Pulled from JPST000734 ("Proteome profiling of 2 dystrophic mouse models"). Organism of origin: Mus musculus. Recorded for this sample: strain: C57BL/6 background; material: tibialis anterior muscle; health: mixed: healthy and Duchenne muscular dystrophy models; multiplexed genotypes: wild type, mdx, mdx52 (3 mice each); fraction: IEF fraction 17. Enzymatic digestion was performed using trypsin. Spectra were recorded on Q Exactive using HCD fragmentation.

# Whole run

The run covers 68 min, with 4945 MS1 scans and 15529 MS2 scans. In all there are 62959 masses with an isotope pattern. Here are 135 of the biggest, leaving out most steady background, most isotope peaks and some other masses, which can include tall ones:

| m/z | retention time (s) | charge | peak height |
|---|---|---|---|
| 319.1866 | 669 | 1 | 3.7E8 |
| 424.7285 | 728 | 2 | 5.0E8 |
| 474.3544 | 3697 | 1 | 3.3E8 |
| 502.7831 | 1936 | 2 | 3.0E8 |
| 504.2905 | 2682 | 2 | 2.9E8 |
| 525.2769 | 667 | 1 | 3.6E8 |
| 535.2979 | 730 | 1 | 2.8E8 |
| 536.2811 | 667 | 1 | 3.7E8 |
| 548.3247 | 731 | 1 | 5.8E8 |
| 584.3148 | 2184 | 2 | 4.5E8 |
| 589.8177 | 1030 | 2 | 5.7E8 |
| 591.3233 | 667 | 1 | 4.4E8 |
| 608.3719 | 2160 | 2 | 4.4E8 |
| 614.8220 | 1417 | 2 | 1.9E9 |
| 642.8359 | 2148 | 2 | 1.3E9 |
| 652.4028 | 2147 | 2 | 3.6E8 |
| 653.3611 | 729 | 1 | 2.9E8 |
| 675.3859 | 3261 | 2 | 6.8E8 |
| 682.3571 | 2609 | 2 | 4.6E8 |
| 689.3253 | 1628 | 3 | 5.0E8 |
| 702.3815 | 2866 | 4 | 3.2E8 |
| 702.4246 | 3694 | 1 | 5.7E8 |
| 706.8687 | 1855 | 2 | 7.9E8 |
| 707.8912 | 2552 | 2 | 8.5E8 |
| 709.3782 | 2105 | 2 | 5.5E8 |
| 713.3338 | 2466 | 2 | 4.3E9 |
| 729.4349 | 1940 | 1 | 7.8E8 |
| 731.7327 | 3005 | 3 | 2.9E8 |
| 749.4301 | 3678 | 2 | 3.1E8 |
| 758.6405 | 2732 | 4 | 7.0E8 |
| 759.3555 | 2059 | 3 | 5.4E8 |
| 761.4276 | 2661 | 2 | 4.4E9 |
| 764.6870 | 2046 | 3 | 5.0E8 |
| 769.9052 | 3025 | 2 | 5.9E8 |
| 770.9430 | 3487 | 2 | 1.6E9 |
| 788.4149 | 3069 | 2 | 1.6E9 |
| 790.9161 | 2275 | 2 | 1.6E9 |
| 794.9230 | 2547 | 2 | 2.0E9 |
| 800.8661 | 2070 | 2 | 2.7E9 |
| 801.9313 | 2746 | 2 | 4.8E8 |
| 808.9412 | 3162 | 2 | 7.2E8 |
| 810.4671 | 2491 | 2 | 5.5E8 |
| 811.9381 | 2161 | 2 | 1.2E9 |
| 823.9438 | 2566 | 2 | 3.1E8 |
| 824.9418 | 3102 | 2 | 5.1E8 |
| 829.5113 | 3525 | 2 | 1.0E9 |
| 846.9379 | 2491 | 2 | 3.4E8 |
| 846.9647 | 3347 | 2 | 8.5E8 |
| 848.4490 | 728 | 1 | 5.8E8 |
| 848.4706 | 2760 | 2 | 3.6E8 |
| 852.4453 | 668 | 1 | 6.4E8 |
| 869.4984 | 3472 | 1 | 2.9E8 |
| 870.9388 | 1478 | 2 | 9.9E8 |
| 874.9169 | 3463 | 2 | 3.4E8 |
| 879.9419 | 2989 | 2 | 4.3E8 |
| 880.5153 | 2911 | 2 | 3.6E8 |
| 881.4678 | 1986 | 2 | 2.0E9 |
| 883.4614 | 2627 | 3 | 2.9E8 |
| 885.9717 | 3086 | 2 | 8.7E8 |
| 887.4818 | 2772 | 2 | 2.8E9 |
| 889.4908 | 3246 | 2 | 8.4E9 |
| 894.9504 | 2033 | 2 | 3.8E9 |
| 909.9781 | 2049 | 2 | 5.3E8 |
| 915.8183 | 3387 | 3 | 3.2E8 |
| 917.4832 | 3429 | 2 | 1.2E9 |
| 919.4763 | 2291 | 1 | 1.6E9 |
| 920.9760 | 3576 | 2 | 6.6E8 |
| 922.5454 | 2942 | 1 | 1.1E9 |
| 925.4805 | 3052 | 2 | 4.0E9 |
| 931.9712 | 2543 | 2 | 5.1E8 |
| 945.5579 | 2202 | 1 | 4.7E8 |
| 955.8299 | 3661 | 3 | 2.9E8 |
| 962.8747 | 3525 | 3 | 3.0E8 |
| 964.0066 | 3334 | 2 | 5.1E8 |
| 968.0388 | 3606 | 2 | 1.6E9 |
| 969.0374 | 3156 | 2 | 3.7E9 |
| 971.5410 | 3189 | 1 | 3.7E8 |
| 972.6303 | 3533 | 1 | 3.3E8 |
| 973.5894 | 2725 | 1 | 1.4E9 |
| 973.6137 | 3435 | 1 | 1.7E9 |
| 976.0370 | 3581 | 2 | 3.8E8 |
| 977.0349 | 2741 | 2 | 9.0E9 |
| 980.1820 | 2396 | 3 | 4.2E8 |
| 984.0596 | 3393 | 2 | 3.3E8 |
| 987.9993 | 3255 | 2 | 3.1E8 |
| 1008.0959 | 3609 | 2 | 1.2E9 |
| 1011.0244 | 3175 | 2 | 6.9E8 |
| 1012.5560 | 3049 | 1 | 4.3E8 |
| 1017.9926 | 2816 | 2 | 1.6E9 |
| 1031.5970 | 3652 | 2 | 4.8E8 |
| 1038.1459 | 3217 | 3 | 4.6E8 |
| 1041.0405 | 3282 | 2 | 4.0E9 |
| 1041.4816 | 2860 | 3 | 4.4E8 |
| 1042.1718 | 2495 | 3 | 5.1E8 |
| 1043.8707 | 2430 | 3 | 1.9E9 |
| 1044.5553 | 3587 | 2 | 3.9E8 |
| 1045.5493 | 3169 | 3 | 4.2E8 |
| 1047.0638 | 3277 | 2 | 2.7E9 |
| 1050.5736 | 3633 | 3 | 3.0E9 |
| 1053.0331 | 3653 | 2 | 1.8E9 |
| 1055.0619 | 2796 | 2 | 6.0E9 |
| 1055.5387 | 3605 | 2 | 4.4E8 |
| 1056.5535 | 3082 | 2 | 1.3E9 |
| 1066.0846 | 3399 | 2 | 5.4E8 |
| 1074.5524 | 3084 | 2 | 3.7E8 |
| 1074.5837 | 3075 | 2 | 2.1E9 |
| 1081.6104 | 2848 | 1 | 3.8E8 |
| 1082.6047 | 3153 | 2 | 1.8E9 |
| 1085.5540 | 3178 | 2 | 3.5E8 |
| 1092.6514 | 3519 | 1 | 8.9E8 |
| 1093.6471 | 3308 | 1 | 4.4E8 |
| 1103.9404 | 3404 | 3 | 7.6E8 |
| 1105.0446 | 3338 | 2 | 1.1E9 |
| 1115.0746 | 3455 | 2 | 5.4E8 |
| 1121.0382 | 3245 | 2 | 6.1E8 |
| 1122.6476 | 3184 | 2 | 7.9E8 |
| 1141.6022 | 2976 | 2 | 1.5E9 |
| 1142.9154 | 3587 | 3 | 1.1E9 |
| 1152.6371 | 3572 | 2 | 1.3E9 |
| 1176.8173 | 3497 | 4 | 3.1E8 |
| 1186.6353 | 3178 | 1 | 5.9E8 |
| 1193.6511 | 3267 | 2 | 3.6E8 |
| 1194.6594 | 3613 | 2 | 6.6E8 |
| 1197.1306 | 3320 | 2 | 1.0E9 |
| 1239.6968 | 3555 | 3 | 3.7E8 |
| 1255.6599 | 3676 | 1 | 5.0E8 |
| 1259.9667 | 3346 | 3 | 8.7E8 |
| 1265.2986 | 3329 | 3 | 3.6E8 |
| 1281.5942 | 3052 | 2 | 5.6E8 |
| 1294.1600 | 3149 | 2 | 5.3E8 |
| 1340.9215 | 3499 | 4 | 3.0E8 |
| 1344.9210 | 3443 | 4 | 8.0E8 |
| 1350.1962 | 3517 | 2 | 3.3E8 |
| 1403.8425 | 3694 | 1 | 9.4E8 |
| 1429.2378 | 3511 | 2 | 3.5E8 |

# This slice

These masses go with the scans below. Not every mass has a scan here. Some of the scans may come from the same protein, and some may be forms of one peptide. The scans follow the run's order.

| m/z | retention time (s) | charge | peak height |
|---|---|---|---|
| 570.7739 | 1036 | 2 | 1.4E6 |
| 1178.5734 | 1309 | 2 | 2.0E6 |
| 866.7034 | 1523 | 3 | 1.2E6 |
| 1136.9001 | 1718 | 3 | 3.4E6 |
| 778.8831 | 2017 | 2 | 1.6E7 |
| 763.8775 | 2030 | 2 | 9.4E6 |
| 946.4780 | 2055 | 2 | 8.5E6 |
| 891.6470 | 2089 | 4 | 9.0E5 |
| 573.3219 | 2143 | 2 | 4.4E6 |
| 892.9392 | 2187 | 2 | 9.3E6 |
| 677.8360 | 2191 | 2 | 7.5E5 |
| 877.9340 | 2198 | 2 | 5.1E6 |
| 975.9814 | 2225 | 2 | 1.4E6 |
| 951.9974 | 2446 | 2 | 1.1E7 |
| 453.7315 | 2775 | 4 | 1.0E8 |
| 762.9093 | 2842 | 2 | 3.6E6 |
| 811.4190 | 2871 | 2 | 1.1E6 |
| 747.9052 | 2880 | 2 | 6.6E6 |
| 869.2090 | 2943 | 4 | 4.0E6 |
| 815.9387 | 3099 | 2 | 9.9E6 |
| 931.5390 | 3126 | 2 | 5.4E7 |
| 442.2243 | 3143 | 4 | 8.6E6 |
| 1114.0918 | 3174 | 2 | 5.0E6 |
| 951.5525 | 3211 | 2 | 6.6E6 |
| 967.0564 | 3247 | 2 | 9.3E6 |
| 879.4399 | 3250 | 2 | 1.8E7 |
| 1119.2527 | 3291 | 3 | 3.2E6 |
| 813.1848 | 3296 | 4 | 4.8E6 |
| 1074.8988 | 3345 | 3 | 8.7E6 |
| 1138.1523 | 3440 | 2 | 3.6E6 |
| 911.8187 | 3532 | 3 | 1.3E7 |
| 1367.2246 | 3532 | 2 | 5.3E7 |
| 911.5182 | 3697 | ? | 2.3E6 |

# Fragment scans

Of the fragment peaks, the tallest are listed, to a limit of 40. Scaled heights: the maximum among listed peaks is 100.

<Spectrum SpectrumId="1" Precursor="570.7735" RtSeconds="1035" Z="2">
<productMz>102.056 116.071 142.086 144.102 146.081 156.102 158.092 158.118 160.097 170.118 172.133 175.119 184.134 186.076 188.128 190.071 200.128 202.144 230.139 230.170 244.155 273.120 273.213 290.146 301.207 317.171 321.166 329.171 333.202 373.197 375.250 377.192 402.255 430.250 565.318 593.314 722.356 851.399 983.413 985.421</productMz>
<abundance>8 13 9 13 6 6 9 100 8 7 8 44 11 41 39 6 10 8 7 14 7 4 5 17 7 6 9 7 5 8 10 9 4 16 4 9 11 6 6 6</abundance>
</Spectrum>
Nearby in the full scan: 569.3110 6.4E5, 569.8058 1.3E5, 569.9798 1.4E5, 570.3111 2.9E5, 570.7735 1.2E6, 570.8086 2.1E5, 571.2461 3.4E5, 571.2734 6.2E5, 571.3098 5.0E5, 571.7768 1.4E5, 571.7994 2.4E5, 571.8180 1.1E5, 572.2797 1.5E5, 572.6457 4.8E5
Peptide: (tmt)-AEYEEDR
Probability correct: 0.99
Other possibilities: n/a
Protein: Nebulin (Neb, A0A571BF58)
Peak identities:
102.056 imm(E)
158.092 y1-NH3
175.119 y1
230.170 whole tag
273.120 y2-NH3
273.213 a1
290.146 y2
301.207 b1
402.255 a2
430.250 b2
565.318 a3
593.314 b3
722.356 b4
851.399 b5

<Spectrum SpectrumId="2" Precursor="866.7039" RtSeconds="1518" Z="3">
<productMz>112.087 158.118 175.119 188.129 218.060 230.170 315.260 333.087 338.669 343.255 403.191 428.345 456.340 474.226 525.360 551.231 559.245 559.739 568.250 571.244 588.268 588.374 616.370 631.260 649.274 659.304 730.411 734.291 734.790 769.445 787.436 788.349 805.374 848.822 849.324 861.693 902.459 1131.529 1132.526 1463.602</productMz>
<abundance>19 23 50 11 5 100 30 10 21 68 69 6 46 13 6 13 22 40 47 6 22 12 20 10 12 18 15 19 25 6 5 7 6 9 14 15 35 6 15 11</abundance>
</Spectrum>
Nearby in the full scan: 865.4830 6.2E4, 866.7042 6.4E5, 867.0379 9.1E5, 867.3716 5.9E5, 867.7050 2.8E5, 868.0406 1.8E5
Peptide: (tmt)-LLC(cam)NGDNDC(cam)GDQSDEANC(cam)RR
Probability correct: 0.99
Other possibilities: n/a
Protein: Complement component C8 beta chain (C8b, Q8BH35)
Peak identities:
112.087 imm(R-NH3)
175.119 y1
218.060 C(cam)G internal
230.170 whole tag
315.260 a1
333.087 DC(cam)G internal
338.669 y5²⁺
343.255 b1
403.191 y6²⁺
428.345 a2
456.340 b2
474.226 y3-NH3
559.245 y9-H2O²⁺
559.739 y9-NH3²⁺
568.250 y9²⁺
588.268 y4-NH3
588.374 a3
616.370 b3
659.304 y5-NH3
730.411 b4
734.291 y12²⁺
734.790 y12²⁺ iso1
787.436 b5
788.349 y6-NH3
805.374 y6
848.822 y14²⁺
849.324 y14²⁺ iso1
902.459 b6
1131.529 b8
1463.602 b11

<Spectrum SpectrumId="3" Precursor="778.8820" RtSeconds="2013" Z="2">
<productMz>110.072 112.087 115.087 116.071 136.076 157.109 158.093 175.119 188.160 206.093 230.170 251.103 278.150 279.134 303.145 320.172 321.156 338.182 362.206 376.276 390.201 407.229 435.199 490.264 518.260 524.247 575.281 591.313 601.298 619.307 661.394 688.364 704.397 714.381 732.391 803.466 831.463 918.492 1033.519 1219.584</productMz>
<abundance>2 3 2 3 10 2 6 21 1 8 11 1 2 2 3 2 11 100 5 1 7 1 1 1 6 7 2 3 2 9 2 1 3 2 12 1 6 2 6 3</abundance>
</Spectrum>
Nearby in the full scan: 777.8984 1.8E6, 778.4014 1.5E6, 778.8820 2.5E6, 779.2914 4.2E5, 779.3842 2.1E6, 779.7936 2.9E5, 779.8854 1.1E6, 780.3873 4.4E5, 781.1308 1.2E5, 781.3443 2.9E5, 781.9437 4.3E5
Peptide: (tmt)-C(cam)QTLVSDADYR
Probability correct: 0.99
Other possibilities: n/a
Protein: Nebulin (Neb, A0A571BF58)
Peak identities:
112.087 imm(R-NH3)
136.076 imm(Y)
157.109 y1-H2O
158.093 y1-NH3
175.119 y1
230.170 whole tag
320.172 y2-H2O
321.156 y2-NH3
338.182 y2
362.206 a1
390.201 b1
435.199 y3-H2O
490.264 a2
518.260 b2
524.247 y4
575.281 y10-H2O²⁺
591.313 a3
601.298 b3-H2O
619.307 b3
704.397 a4
714.381 b4-H2O
732.391 b4
803.466 a5
831.463 b5
918.492 b6
1033.519 b7
1219.584 b9

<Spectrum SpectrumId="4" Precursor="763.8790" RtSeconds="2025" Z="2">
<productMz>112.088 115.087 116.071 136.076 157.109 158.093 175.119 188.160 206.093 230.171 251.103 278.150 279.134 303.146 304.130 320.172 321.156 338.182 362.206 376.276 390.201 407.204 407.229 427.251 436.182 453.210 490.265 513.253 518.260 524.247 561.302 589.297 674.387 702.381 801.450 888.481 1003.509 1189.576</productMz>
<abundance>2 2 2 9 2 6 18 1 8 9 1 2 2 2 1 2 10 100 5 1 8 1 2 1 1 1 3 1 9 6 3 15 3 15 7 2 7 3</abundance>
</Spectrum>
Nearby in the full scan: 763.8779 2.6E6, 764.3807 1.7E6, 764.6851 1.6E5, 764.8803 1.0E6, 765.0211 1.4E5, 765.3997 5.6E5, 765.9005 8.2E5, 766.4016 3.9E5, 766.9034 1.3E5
Peptide: (tmt)-C(cam)QALVSDADYR
Probability correct: 0.99
Other possibilities: n/a
Protein: Nebulin (Neb, A0A571BF58)
Peak identities:
112.088 imm(R-NH3)
136.076 imm(Y)
157.109 y1-H2O
158.093 y1-NH3
175.119 y1
230.171 whole tag
320.172 y2-H2O
321.156 y2-NH3
338.182 y2
362.206 a1
390.201 b1
436.182 y3-NH3
453.210 y3
490.265 a2
518.260 b2
524.247 y4
561.302 a3
589.297 b3
674.387 a4
702.381 b4
801.450 b5
888.481 b6
1003.509 b7
1189.576 b9

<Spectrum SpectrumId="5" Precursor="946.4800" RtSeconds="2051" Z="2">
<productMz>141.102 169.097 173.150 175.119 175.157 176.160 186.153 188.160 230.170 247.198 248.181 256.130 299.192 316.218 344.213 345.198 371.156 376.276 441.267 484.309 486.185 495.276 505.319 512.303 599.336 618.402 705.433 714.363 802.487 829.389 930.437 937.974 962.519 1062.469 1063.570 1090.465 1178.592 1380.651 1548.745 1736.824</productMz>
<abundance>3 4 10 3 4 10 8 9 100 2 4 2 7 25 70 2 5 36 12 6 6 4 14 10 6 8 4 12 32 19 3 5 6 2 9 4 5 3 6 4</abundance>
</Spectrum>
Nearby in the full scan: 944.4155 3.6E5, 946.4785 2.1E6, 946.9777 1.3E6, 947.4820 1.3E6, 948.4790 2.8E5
Peptide: (tmt)-NPASN(deam)DTC(cam)PSLEK(tmt)
Probability correct: 0.99
Other possibilities: n/a
Protein: Junctophilin-1 (Jph1, Q9ET80)
Peak identities:
141.102 PA-CO internal
169.097 PA internal
230.170 whole tag
256.130 PAS internal
316.218 a1
344.213 b1
371.156 PASN(deam) internal
376.276 y1
441.267 b2
484.309 a3
486.185 PASN(deam)D internal
495.276 b3-NH3
505.319 y2
512.303 b3
599.336 b4
618.402 y3
705.433 y4
714.363 b5
802.487 y5
829.389 b6
930.437 b7
962.519 y6
1062.469 a8
1063.570 y7
1090.465 b8
1178.592 y8
1380.651 y10
1548.745 y12

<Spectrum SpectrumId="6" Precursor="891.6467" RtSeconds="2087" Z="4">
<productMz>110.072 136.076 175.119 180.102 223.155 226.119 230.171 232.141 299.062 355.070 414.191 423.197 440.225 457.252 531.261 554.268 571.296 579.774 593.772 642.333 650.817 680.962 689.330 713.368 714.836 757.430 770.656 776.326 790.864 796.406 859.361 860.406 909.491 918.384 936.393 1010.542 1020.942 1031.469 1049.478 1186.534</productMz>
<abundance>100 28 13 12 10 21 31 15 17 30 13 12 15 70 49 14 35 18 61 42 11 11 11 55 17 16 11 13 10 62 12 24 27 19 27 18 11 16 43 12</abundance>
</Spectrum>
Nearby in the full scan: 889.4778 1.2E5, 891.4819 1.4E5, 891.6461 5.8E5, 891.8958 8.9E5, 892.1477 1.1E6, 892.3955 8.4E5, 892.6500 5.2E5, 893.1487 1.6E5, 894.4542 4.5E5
Peptide: (tmt)-EGDGTC(cam)SLHIESTHGDDDGNYTIM(ox)AANPQGR
Probability correct: 0.99
Other possibilities: n/a
Protein: Myopalladin (Mypn, Q5DTJ9)
Peak identities:
110.072 imm(H)
136.076 imm(Y)
175.119 y1
226.119 PQ internal
230.171 whole tag
232.141 y2
440.225 y4-NH3
457.252 y4
531.261 b3
554.268 y5-NH3
571.296 y5
593.772 b9²⁺
642.333 y6
680.962 b17³⁺
689.330 b5
713.368 y7
714.836 b11²⁺
776.326 b20³⁺
796.406 y8-CH4SO
860.406 y8
909.491 y9-CH4SO
918.384 b7-H2O
936.393 b7
1010.542 y10-CH4SO
1020.942 b17²⁺
1031.469 b8-H2O
1049.478 b8
1186.534 b9

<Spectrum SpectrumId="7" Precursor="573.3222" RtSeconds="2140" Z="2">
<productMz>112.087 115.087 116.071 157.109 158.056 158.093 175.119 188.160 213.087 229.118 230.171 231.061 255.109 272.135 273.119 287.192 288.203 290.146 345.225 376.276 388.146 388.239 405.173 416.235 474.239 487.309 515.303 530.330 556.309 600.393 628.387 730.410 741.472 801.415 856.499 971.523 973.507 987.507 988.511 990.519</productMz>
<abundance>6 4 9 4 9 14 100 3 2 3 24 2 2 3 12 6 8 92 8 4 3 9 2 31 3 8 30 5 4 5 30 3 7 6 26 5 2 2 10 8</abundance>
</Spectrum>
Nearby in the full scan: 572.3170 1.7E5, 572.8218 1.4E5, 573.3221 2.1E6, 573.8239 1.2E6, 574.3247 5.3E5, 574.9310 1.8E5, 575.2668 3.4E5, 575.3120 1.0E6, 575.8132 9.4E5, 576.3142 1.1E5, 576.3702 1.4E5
Peptide: (tmt)-GEVLLDDR
Probability correct: 0.99
Other possibilities: n/a
Protein: Probable proline--tRNA ligase, mitochondrial (Pars2, Q8CFI5)
Peak identities:
112.087 imm(R-NH3)
157.109 y1-H2O
158.093 y1-NH3
175.119 y1
229.118 EV internal
230.171 whole tag
231.061 DD internal
272.135 y2-H2O
273.119 y2-NH3
287.192 b1
290.146 y2
388.146 y3-NH3
388.239 a2
405.173 y3
416.235 b2
487.309 a3
515.303 b3
600.393 a4
628.387 b4
730.410 y6
741.472 b5
856.499 b6
971.523 b7

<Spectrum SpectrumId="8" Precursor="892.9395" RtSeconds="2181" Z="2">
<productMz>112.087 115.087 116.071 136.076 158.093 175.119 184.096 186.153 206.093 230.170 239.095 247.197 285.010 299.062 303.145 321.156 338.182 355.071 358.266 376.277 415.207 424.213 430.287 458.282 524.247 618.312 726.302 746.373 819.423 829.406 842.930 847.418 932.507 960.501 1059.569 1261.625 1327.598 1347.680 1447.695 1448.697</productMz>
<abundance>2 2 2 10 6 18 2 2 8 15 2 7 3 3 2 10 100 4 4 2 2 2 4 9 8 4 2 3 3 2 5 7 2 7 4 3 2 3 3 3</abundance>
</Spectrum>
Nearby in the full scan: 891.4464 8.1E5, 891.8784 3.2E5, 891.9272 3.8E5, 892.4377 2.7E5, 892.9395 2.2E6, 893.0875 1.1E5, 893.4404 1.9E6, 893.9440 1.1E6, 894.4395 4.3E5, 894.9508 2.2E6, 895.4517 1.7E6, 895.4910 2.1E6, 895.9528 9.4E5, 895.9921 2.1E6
Against scan 3, the neutral mass is about 228.12 Da heavier. The peaks in common include that scan's y1, y2 and y4. Shifted by that mass: scan 3's b1 to 618.312 (b2 here), b2 to 746.373 (b3 here), b3 to 847.418 (b4 here), b4 to 960.501 (b5 here), b5 to 1059.569 (b6 here).
Peptide: (tmt)-K(succ)C(cam)QTLVSDADYR
Probability correct: 0.90
Other possibilities: n/a
Protein: Nebulin (Neb, A0A571BF58)
Peak identities:
112.087 imm(R-NH3)
136.076 imm(Y)
158.093 y1-NH3
175.119 y1
230.170 whole tag
321.156 y2-NH3
338.182 y2
430.287 a1
458.282 b1
524.247 y4
618.312 b2
726.302 y6
746.373 b3
819.423 a4
829.406 b4-H2O
847.418 b4
932.507 a5
960.501 b5
1059.569 b6
1261.625 b8
1327.598 y11
1447.695 b10
1448.697 b10 iso1

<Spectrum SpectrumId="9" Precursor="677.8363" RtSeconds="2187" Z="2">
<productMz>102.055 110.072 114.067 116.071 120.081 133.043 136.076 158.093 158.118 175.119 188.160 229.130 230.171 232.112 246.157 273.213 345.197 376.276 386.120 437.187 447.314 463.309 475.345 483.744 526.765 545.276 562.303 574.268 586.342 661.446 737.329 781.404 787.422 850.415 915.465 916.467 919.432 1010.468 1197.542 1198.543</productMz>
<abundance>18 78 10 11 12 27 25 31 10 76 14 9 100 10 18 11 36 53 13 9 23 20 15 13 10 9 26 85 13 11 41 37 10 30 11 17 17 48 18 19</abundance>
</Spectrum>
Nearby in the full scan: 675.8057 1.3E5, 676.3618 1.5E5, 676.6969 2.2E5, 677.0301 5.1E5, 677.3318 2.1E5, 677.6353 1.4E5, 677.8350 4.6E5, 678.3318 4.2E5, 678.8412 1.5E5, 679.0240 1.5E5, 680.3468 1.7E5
Peptide: (tmt)-DGGDYLC(cam)VAR
Probability correct: 0.99
Other possibilities: n/a
Protein: Immunoglobulin superfamily member 10 (Igsf10, Q3V1M1)
Peak identities:
133.043 imm(C(cam))
136.076 imm(Y)
158.093 y1-NH3
175.119 y1
229.130 y2-NH3
230.171 whole tag
246.157 y2
345.197 b1
437.187 YLC(cam) internal
574.268 b4
737.329 b5
781.404 y6
850.415 b6
1010.468 y9

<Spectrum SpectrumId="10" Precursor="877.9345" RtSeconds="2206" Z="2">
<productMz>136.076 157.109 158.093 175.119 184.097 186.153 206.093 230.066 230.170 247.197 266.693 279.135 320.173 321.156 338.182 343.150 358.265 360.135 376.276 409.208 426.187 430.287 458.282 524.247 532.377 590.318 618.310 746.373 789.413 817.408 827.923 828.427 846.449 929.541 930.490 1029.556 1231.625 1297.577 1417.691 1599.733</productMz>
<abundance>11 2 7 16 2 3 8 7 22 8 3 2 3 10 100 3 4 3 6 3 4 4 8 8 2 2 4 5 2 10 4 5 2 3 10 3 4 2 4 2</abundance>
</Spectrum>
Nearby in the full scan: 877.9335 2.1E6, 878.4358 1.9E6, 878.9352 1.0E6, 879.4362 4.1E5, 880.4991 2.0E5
Compared with scan 4, this peptide measures about 228.11 Da heavier. Shared peaks include scan 4's y1, y2 and y4. Shifted by that mass: scan 4's b1 to 618.310 (b2 here), b2 to 746.373 (b3 here), b3 to 817.408 (b4 here), b4 to 930.490 (b5 here), b5 to 1029.556 (b6 here).
Peptide: (tmt)-K(succ)C(cam)QALVSDADYR
Probability correct: 0.90
Other possibilities: n/a
Protein: Nebulin (Neb, A0A571BF58)
Peak identities:
136.076 imm(Y)
157.109 y1-H2O
158.093 y1-NH3
175.119 y1
230.170 whole tag
320.173 y2-H2O
321.156 y2-NH3
338.182 y2
360.135 C(cam)QA internal
430.287 a1
458.282 b1
524.247 y4
590.318 a2
618.310 b2
746.373 b3
789.413 a4
817.408 b4
930.490 b5
1029.556 b6
1231.625 b8
1297.577 y11
1417.691 b10

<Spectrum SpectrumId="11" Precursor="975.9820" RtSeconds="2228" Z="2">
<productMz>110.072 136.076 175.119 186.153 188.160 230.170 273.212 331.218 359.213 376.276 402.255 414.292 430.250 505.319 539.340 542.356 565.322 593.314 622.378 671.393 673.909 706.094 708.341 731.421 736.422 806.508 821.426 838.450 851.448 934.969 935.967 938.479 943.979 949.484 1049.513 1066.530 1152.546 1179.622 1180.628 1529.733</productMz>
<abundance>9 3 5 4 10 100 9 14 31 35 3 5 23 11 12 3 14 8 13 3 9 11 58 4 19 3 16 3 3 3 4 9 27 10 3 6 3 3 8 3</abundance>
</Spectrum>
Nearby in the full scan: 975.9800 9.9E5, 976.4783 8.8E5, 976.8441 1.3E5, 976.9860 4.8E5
Peptide: (tmt)-Q(deam)AYDLQSDNM(ox)YK(tmt)
Probability correct: 0.99
Other possibilities: n/a
Protein: Nebulin (Neb, A0A571BF58)
Peak identities:
136.076 imm(Y)
230.170 whole tag
331.218 a1
359.213 b1
376.276 y1
402.255 a2
430.250 b2
539.340 y2
565.322 a3
593.314 b3
622.378 y3-CH4SO
708.341 b4
736.422 y4-CH4SO
821.426 b5
851.448 y5-CH4SO
938.479 y6-CH4SO
943.979 prec-CH4SO²⁺
949.484 b6
1179.622 y8-CH4SO

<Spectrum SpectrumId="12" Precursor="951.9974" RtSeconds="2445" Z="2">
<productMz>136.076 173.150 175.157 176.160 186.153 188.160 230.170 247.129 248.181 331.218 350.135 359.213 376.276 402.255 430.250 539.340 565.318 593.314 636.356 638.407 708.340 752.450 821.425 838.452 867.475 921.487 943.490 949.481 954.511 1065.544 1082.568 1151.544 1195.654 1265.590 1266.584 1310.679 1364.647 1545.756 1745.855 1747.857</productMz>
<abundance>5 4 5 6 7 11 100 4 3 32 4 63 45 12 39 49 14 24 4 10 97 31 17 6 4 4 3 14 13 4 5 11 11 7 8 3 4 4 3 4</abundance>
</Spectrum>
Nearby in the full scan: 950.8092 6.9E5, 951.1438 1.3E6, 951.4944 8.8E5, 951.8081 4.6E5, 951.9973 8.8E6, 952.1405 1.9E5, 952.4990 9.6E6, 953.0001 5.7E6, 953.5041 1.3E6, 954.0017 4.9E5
Peptide: (tmt)-Q(deam)AYDLQSDNVYK(tmt)
Probability correct: 0.99
Other possibilities: n/a
Protein: Nebulin (Neb, A0A571BF58)
Peak identities:
136.076 imm(Y)
230.170 whole tag
331.218 a1
350.135 AYD internal
359.213 b1
376.276 y1
402.255 a2
430.250 b2
539.340 y2
565.318 a3
593.314 b3
638.407 y3
708.340 b4
752.450 y4
821.425 b5
867.475 y5
921.487 a6
943.490 prec-NH3²⁺
949.481 b6
954.511 y6
1065.544 y7-NH3
1082.568 y7
1151.544 b8
1195.654 y8
1265.590 b9
1266.584 b9 iso1
1310.679 y9
1364.647 b10

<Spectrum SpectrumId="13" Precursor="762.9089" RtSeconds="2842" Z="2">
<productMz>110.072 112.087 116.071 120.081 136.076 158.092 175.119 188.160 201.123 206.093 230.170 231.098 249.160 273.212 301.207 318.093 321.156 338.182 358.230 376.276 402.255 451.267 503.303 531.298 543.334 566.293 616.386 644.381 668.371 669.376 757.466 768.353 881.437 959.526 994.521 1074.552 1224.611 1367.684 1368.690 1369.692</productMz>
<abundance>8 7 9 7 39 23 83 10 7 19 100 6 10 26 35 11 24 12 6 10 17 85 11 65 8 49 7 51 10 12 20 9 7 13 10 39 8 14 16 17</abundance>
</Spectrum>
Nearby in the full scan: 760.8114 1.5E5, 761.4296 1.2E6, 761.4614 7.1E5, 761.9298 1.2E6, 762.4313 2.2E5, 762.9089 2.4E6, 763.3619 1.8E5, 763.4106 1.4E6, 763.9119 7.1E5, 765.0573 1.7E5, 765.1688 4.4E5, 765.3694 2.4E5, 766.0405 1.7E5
Peptide: (tmt)-ATEILSDN(deam)IYR
Probability correct: 0.99
Other possibilities: n/a
Protein: Nebulin (Neb, A0A571BF58)
Peak identities:
112.087 imm(R-NH3)
136.076 imm(Y)
158.092 y1-NH3
175.119 y1
201.123 LS internal
230.170 whole tag
231.098 TE internal
273.212 a1
301.207 b1
318.093 SDN(deam) internal
321.156 y2-NH3
338.182 y2
402.255 b2
451.267 y3
503.303 a3
531.298 b3
566.293 y4
616.386 a4
644.381 b4
757.466 b5
768.353 y6
881.437 y7
959.526 b7
994.521 y8
1074.552 b8
1224.611 y10

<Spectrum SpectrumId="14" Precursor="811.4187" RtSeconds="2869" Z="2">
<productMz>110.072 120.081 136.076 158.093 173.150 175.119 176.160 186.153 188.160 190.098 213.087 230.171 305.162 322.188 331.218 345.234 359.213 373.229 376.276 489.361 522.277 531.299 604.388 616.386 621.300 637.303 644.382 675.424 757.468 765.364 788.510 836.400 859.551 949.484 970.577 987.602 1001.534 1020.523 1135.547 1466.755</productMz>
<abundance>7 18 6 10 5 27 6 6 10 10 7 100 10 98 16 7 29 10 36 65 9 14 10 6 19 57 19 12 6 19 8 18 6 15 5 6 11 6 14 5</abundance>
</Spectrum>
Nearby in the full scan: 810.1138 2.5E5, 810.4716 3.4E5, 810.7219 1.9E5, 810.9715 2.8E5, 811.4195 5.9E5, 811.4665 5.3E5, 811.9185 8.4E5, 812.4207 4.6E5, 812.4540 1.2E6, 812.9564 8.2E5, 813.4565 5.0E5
Peptide: (tmt)-E(me)GTLIEDSPDFR
Probability correct: 0.80
Other possibilities: n/a
Protein: Myopalladin (Mypn, Q5DTJ9), if the peptide is right
Peak identities:
120.081 imm(F)
158.093 y1-NH3
175.119 y1
230.171 whole tag
305.162 y2-NH3
322.188 y2
345.234 a1
373.229 b1
531.299 b3
616.386 a4
621.300 y5
644.382 b4
757.468 b5
1001.534 b7

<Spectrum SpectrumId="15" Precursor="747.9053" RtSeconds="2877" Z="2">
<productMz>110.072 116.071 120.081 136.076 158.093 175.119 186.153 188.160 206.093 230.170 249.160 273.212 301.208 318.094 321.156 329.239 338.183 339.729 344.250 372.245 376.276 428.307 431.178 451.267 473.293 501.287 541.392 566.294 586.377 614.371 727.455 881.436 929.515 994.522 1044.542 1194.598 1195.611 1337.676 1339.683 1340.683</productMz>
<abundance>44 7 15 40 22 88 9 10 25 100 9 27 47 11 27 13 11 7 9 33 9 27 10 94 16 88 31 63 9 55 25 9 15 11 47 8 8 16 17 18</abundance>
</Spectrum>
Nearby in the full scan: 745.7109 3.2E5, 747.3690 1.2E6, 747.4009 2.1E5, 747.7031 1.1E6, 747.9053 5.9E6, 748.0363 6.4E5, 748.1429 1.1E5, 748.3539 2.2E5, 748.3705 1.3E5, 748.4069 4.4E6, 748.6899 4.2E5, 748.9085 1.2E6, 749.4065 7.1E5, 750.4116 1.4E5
Peptide: (tmt)-AAEILSDN(deam)IYR
Probability correct: 0.99
Other possibilities: n/a
Protein: Nebulin (Neb, A0A571BF58)
Peak identities:
136.076 imm(Y)
158.093 y1-NH3
175.119 y1
230.170 whole tag
273.212 a1
301.208 b1
318.094 SDN(deam) internal
321.156 y2-NH3
338.183 y2
344.250 a2
372.245 b2
431.178 LSDN(deam) internal
451.267 y3
473.293 a3
501.287 b3
566.294 y4
586.377 a4
614.371 b4
727.455 b5
881.436 y7
929.515 b7
994.522 y8
1044.542 b8
1194.598 y10
1195.611 y10 iso1

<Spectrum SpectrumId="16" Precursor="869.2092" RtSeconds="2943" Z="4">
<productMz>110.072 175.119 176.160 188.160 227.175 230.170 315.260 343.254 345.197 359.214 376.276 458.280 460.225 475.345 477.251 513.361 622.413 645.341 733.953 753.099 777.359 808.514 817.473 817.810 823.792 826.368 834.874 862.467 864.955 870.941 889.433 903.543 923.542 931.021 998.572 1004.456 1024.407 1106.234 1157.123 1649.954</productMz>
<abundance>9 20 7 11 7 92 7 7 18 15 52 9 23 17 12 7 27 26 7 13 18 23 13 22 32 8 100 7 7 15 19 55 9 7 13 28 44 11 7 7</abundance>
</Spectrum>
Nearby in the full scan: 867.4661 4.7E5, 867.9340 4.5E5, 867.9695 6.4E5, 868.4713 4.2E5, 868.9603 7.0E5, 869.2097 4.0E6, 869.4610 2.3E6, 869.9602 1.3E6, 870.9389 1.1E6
Peptide: (tmt)-DDW(diox)SGSDGK(tmt)DDPIEVSK(tmt)DSVFVK(tmt)
Probability correct: 0.85
Other possibilities: n/a
Protein: Nuclear pore complex protein Nup133 (Nup133, Q8R0G9)
Peak identities:
230.170 whole tag
345.197 b1
376.276 y1
460.225 b2
475.345 y2
622.413 y3
645.341 DGK(tmt)D internal
733.953 y9²⁺
777.359 b10²⁺
808.514 y5
817.473 y16³⁺
817.810 y16³⁺ iso1
826.368 b11-NH3²⁺
834.874 b11²⁺
864.955 prec-NH3⁴⁺
889.433 b18³⁺
903.543 y12²⁺
923.542 y6
1004.456 b14²⁺
1024.407 b7

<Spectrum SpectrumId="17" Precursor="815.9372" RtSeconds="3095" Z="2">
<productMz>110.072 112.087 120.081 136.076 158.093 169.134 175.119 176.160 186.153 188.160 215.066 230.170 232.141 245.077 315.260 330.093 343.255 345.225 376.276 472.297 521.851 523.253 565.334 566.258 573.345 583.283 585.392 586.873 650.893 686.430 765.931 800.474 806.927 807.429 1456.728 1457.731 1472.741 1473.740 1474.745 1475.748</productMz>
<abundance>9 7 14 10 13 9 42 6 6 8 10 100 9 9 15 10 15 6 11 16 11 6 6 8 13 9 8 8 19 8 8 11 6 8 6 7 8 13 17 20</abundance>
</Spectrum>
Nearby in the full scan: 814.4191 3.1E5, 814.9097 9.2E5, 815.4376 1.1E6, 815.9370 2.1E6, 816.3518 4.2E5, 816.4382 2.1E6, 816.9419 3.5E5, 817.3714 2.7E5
Peptide: (tmt)-IETLNFTPVD(-h2o)DR
Probability correct: 0.45
Other possibilities: (tmt)-IETLNFTPVDD(-h2o)R (0.45)
The doubt is over which residue is modified.
Protein: Nebulin (Neb, A0A571BF58)
Peak identities, taking the likeliest candidate:
112.087 imm(R-NH3)
120.081 imm(F)
158.093 y1-NH3
175.119 y1
230.170 whole tag
315.260 a1
343.255 b1
472.297 b2
566.258 y5-NH3
573.345 b3
583.283 y5
686.430 b4
800.474 b5
806.927 prec-H2O²⁺
807.429 prec-NH3²⁺

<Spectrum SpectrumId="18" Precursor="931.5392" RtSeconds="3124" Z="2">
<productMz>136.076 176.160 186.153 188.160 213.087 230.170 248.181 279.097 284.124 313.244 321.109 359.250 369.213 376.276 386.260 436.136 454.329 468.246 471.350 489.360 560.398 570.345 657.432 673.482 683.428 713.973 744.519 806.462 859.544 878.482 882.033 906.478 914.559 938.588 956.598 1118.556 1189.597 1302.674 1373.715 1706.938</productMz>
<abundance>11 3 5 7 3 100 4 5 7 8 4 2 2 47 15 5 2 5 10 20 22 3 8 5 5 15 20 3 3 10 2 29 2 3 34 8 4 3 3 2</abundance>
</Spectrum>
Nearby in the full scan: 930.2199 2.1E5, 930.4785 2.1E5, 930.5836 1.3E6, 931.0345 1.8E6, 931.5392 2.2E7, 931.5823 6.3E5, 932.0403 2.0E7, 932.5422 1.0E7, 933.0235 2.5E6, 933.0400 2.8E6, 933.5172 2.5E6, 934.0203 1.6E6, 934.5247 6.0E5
Peptide: (tmt)-GYDLK(succ)PDAIAIK(tmt)
Probability correct: 0.85
Other possibilities: n/a
Protein: Nebulin (Neb, A0A571BF58)
Peak identities:
136.076 imm(Y)
213.087 PD internal
230.170 whole tag
279.097 YD internal
284.124 PDA internal
359.250 y1-NH3
376.276 y1
468.246 PDAIA internal
471.350 y2-H2O
489.360 y2
560.398 y3
673.482 y4
744.519 y5
859.544 y6
878.482 a5
906.478 b5
938.588 y7-H2O
956.598 y7
1118.556 b7
1189.597 b8
1302.674 b9
1373.715 b10

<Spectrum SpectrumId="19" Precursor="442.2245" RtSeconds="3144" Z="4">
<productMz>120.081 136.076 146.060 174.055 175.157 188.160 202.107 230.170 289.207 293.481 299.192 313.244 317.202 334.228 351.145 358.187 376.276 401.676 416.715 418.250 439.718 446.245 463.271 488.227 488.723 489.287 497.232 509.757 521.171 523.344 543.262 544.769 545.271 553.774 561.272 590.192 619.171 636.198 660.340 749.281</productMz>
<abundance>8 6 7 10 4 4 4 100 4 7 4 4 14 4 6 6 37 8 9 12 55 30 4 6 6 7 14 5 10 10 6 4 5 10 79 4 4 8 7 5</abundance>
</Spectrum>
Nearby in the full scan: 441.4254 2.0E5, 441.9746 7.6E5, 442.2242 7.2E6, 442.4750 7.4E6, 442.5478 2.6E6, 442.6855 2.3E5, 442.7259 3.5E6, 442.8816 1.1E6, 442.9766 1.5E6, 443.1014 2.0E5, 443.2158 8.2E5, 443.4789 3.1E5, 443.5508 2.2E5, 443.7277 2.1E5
Peptide: none found

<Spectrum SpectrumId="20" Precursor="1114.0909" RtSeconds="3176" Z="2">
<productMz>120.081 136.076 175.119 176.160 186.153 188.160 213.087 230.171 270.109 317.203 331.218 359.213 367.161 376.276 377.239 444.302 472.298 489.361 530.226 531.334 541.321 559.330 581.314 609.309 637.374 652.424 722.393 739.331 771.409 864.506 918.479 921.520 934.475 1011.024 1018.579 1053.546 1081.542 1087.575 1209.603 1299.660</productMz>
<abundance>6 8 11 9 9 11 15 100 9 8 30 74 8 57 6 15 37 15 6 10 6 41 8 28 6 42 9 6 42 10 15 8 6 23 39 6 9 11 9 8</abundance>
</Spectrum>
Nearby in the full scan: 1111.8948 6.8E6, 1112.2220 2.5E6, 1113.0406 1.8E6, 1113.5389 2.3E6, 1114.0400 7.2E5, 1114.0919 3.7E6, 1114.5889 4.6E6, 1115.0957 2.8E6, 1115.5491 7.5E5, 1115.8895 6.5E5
Peptide: (tmt)-ELSPDFYQPGPDYIK(tmt)
Probability correct: 0.99
Other possibilities: n/a
Protein: Junctophilin-1 (Jph1, Q9ET80)
Peak identities:
120.081 imm(F)
136.076 imm(Y)
213.087 PD internal
230.171 whole tag
270.109 GPD internal
331.218 a1
359.213 b1
367.161 PGPD internal
376.276 y1
444.302 a2
472.298 b2
489.361 y2
530.226 PGPDY internal
531.334 a3
541.321 b3-H2O
559.330 b3
652.424 y3
771.409 b5
864.506 y5
918.479 b6
921.520 y6
1018.579 y7
1053.546 a7
1081.542 b7
1209.603 b8

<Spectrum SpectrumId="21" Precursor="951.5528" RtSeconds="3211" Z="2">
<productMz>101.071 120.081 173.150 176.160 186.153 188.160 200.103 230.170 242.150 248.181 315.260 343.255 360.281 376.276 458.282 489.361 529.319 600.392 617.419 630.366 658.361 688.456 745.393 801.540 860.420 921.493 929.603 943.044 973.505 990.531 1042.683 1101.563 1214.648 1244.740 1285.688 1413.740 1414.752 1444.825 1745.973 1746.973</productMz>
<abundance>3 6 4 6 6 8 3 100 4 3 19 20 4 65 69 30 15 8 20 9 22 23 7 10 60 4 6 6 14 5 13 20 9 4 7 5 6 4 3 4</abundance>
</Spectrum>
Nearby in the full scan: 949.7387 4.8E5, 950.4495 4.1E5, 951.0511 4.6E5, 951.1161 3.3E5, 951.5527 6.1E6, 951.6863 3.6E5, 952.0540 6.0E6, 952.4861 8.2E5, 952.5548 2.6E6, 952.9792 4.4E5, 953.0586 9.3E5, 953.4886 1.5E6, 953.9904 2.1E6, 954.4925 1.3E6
Peptide: (tmt)-LDAESDLQLAQIK(tmt)
Probability correct: 0.99
Other possibilities: n/a
Protein: Proteasome activator complex subunit 4 (Psme4, Q5SSW2)
Peak identities:
101.071 imm(Q)
200.103 AQ internal
230.170 whole tag
242.150 LQ internal
315.260 a1
343.255 b1
376.276 y1
458.282 b2
489.361 y2
529.319 b3
600.392 y3-NH3
617.419 y3
630.366 a4
658.361 b4
688.456 y4
745.393 b5
801.540 y5
860.420 b6
929.603 y6
943.044 prec-NH3²⁺
973.505 b7
1042.683 y7
1101.563 b8
1214.648 b9
1244.740 y9
1285.688 b10
1413.740 b11
1414.752 b11 iso1
1444.825 y11

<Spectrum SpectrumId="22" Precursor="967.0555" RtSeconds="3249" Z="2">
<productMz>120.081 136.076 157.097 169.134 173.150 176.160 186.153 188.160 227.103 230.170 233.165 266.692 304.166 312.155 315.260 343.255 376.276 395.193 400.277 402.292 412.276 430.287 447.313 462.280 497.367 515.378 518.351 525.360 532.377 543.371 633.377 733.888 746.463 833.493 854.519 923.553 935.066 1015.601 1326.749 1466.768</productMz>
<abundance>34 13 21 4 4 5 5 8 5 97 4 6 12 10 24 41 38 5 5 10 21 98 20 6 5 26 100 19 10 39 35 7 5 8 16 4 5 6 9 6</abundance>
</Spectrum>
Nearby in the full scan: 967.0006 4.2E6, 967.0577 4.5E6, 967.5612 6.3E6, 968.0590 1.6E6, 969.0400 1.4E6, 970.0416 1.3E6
Peptide: (tmt)-ISIPVDM(ox)VSIN(deam)AAK(tmt)
Probability correct: 0.99
Other possibilities: n/a
Protein: Nebulin (Neb, A0A571BF58)
Peak identities:
230.170 whole tag
312.155 PVD internal
315.260 a1
343.255 b1
376.276 y1
402.292 a2
412.276 b2-H2O
430.287 b2
447.313 y2
515.378 a3
518.351 y3
525.360 b3-H2O
543.371 b3
633.377 y4
746.463 y5
833.493 y6
854.519 b6
1015.601 y8-CH4SO
1326.749 y11-CH4SO

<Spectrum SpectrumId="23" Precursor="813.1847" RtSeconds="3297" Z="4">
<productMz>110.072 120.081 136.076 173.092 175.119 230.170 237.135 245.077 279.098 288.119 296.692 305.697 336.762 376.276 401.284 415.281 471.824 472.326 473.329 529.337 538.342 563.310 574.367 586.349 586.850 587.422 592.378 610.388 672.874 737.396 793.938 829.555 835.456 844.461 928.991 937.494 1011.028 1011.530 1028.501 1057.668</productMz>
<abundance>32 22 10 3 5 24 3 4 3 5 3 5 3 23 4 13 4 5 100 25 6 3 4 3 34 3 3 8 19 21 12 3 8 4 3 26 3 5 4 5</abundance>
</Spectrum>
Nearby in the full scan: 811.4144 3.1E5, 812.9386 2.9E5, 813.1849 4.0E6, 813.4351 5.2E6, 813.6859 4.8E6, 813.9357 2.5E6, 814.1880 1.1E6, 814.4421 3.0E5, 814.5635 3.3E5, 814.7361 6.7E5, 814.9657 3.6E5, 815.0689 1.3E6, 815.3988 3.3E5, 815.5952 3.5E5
Peptide: (tmt)-K(tmt)IEIDN(deam)GDELTADFLYDEVHPK(tmt)
Probability correct: 0.98
Other possibilities: n/a
Protein: Twinfilin-1 (Twf1, Q91YR1)
Peak identities:
110.072 imm(H)
120.081 imm(F)
136.076 imm(Y)
173.092 TA internal
230.170 whole tag
237.135 VH internal
245.077 DE internal
279.098 YD internal
288.119 TAD internal
305.697 y3²⁺
376.276 y1
415.281 b3²⁺
471.824 b4²⁺
473.329 y2
529.337 b5²⁺
586.850 b6²⁺
587.422 b1
592.378 y3-H2O
610.388 y3
672.874 b8²⁺
737.396 b9²⁺
793.938 b10²⁺
829.555 b3
835.456 b11-H2O²⁺
844.461 b11²⁺
937.494 b13²⁺
1011.028 b14²⁺
1011.530 b14²⁺ iso1
1057.668 b5

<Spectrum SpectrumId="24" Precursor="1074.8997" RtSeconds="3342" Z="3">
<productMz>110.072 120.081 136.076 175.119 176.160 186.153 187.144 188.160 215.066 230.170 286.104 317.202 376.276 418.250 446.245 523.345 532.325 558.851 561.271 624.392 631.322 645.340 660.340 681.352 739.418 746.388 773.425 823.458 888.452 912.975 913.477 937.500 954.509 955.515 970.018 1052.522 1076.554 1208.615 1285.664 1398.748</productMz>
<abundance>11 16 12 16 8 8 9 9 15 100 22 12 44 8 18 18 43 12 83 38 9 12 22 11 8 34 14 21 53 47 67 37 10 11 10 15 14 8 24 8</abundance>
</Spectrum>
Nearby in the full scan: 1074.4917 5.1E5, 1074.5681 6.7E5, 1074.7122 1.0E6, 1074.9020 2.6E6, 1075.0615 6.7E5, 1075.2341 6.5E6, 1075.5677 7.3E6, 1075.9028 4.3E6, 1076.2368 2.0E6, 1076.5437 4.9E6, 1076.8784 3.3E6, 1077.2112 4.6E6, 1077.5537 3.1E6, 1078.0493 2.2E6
Peptide: (tmt)-SEDVLDYGPFK(tmt)DIPAYSQDTFK(tmt)
Probability correct: 0.99
Other possibilities: n/a
Protein: Dolichyl-diphosphooligosaccharide--protein glycosyltransferase subunit 1 (Rpn1, Q91YQ5)
Peak identities:
120.081 imm(F)
136.076 imm(Y)
230.170 whole tag
317.202 b1
376.276 y1
418.250 a2
446.245 b2
523.345 y2
561.271 b3
624.392 y3
660.340 b4
739.418 y4
773.425 b5
888.452 b6
912.975 b12²⁺
913.477 b12²⁺ iso1
954.509 y6
955.515 y6 iso1
1285.664 y9
1398.748 y10

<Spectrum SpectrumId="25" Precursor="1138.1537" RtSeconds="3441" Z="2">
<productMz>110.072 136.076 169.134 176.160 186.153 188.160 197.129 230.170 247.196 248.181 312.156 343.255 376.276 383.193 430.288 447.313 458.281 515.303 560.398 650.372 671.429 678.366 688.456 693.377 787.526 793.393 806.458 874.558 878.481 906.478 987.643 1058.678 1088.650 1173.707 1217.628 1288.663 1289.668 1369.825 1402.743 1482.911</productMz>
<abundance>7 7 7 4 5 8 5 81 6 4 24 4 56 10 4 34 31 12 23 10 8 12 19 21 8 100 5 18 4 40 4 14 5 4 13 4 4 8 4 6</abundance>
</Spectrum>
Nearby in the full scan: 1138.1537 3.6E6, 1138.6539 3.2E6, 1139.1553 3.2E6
Peptide: (tmt)-K(succ)GYDLPVDAISVQLAK(tmt)
Probability correct: 0.90
Other possibilities: n/a
Protein: Nebulin (Neb, A0A571BF58)
Peak identities:
136.076 imm(Y)
169.134 PV-CO internal
197.129 PV internal
230.170 whole tag
312.156 PVD internal
376.276 y1
383.193 PVDA internal
430.288 a1
447.313 y2
458.281 b1
515.303 b2
560.398 y3
650.372 a3
671.429 y4-NH3
678.366 b3
688.456 y4
787.526 y5
793.393 b4
874.558 y6
878.481 a5
906.478 b5
987.643 y7
1058.678 y8
1173.707 y9
1217.628 b8
1288.663 b9
1289.668 b9 iso1
1369.825 y11
1482.911 y12

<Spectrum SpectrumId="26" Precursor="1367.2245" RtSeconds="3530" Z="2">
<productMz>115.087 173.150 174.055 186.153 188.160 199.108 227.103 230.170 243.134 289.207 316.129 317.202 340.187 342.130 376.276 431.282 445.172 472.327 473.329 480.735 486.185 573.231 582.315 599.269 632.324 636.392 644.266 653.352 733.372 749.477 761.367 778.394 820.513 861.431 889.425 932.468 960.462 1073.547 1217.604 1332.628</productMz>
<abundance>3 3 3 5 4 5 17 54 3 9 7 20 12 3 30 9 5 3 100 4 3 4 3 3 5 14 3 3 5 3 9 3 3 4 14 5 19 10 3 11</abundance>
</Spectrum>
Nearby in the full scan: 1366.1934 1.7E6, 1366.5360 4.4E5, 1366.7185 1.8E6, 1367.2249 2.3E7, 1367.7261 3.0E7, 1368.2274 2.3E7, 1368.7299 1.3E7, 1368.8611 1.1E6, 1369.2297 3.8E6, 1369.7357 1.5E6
Peptide: (tmt)-SPW(diox)EQAIGSDPELLEALYPK(tmt)
Probability correct: 0.90
Other possibilities: n/a
Protein: Myozenin-2 (Myoz2, Q9JJW5)
Peak identities:
199.108 PE-CO internal
227.103 PE internal
230.170 whole tag
243.134 EL internal
289.207 a1
316.129 PW(diox) internal
317.202 b1
340.187 PEL internal
342.130 DPE internal
376.276 y1
445.172 PW(diox)E internal
473.329 y2
573.231 PW(diox)EQ internal
582.315 PELLE internal
632.324 b3
636.392 y3
644.266 PW(diox)EQA internal
653.352 PELLEA internal
733.372 a4
749.477 y4
761.367 b4
820.513 y5
861.431 a5
889.425 b5
932.468 a6
960.462 b6
1073.547 b7
1217.604 b9
1332.628 b10

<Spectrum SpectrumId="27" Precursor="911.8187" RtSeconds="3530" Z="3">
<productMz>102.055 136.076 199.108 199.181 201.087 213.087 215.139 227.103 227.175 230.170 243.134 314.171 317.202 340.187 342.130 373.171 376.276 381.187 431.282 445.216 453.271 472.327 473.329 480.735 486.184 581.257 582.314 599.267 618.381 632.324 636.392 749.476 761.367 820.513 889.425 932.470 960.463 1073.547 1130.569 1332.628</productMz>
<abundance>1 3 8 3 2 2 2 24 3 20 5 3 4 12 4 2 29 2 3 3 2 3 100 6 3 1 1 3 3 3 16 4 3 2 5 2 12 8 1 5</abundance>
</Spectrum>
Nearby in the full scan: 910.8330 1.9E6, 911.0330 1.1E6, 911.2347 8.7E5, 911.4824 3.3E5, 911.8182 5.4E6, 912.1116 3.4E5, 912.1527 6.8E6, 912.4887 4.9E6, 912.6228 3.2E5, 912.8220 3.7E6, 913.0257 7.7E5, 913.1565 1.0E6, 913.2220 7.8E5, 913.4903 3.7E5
The same neutral mass as scan 26, in a different charge state and at about the same time. Shared peaks include scan 26's b6, b7, b10, y1, y2, y3, y4 and y5.
Peptide: (tmt)-SPW(diox)EQAIGSDPELLEALYPK(tmt)
Probability correct: 0.85
Other possibilities: n/a
Protein: Myozenin-2 (Myoz2, Q9JJW5)
Peak identities:
102.055 imm(E)
136.076 imm(Y)
199.108 PE-CO internal
199.181 LL-CO internal
201.087 EA internal
213.087 DP internal
215.139 EL-CO internal
227.103 PE internal
227.175 LL internal
230.170 whole tag
243.134 EL internal
314.171 LEA internal
317.202 b1
340.187 PEL internal
342.130 DPE internal
373.171 IGSD internal
376.276 y1
453.271 PELL internal
473.329 y2
582.314 PELLE internal
618.381 y3-H2O
632.324 b3
636.392 y3
749.476 y4
761.367 b4
820.513 y5
889.425 b5
932.470 a6
960.463 b6
1073.547 b7
1130.569 b8
1332.628 b10

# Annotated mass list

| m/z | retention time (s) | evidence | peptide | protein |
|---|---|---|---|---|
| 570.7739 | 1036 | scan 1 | (tmt)-AEYEEDR | Neb |
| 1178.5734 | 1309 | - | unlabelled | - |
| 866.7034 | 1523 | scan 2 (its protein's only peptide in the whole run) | (tmt)-LLC(cam)NGDNDC(cam)GDQSDEANC(cam)RR | C8b (rests on one peptide) |
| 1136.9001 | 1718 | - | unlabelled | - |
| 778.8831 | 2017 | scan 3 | (tmt)-C(cam)QTLVSDADYR | Neb |
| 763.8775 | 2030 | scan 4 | (tmt)-C(cam)QALVSDADYR | Neb |
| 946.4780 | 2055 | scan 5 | (tmt)-NPASN(deam)DTC(cam)PSLEK(tmt) | Jph1 |
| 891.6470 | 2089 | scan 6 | (tmt)-EGDGTC(cam)SLHIESTHGDDDGNYTIM(ox)AANPQGR | Mypn |
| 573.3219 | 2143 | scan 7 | (tmt)-GEVLLDDR | Pars2 |
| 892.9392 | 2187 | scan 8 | (tmt)-K(succ)C(cam)QTLVSDADYR | Neb |
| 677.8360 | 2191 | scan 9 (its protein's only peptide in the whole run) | (tmt)-DGGDYLC(cam)VAR | Igsf10 (rests on one peptide) |
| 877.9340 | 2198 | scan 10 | (tmt)-K(succ)C(cam)QALVSDADYR | Neb |
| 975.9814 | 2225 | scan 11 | (tmt)-Q(deam)AYDLQSDNM(ox)YK(tmt) | Neb |
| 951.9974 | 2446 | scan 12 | (tmt)-Q(deam)AYDLQSDNVYK(tmt) | Neb |
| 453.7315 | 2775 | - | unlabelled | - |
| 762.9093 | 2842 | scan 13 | (tmt)-ATEILSDN(deam)IYR | Neb |
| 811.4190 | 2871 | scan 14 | (tmt)-E(me)GTLIEDSPDFR (uncertain) | Mypn, if the peptide is right |
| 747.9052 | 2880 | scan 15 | (tmt)-AAEILSDN(deam)IYR | Neb |
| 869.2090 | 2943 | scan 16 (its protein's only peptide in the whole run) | (tmt)-DDW(diox)SGSDGK(tmt)DDPIEVSK(tmt)DSVFVK(tmt) | Nup133 (rests on one peptide) |
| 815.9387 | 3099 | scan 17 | (tmt)-IETLNFTPVD(-h2o)DR (site uncertain) | Neb |
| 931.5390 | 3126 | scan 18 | (tmt)-GYDLK(succ)PDAIAIK(tmt) | Neb |
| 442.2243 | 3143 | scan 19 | unlabelled | - |
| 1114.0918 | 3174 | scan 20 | (tmt)-ELSPDFYQPGPDYIK(tmt) | Jph1 |
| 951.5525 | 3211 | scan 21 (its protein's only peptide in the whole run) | (tmt)-LDAESDLQLAQIK(tmt) | Psme4 (rests on one peptide) |
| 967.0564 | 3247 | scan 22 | (tmt)-ISIPVDM(ox)VSIN(deam)AAK(tmt) | Neb |
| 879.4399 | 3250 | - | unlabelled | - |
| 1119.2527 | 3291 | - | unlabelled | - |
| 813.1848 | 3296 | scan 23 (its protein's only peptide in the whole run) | (tmt)-K(tmt)IEIDN(deam)GDELTADFLYDEVHPK(tmt) | Twf1 (rests on one peptide) |
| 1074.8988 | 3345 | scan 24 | (tmt)-SEDVLDYGPFK(tmt)DIPAYSQDTFK(tmt) | Rpn1 |
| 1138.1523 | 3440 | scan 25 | (tmt)-K(succ)GYDLPVDAISVQLAK(tmt) | Neb |
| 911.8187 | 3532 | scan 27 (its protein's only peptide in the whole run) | (tmt)-SPW(diox)EQAIGSDPELLEALYPK(tmt) | Myoz2 (rests on one peptide) |
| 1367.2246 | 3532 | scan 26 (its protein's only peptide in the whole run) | (tmt)-SPW(diox)EQAIGSDPELLEALYPK(tmt) | Myoz2 (rests on one peptide) |
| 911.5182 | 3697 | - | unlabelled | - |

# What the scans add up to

- Scans 1, 3, 4, 8, 10, 11, 12, 13, 15, 17, 18, 22 and 25: 13 peptides of Nebulin (Neb, A0A571BF58). These scans cover residues 455-461, 1790-1801, 2277-2292, 2366-2377, 2609-2620, 2640-2651, 2883-2894, 3162-3172, 3648-3658, 4539-4552 and 4875-4886 of its 7523 residues.
- Scans 5 and 20: 2 peptides of Junctophilin-1 (Jph1, Q9ET80). These scans cover residues 411-425 and 618-630 of its 660 residues.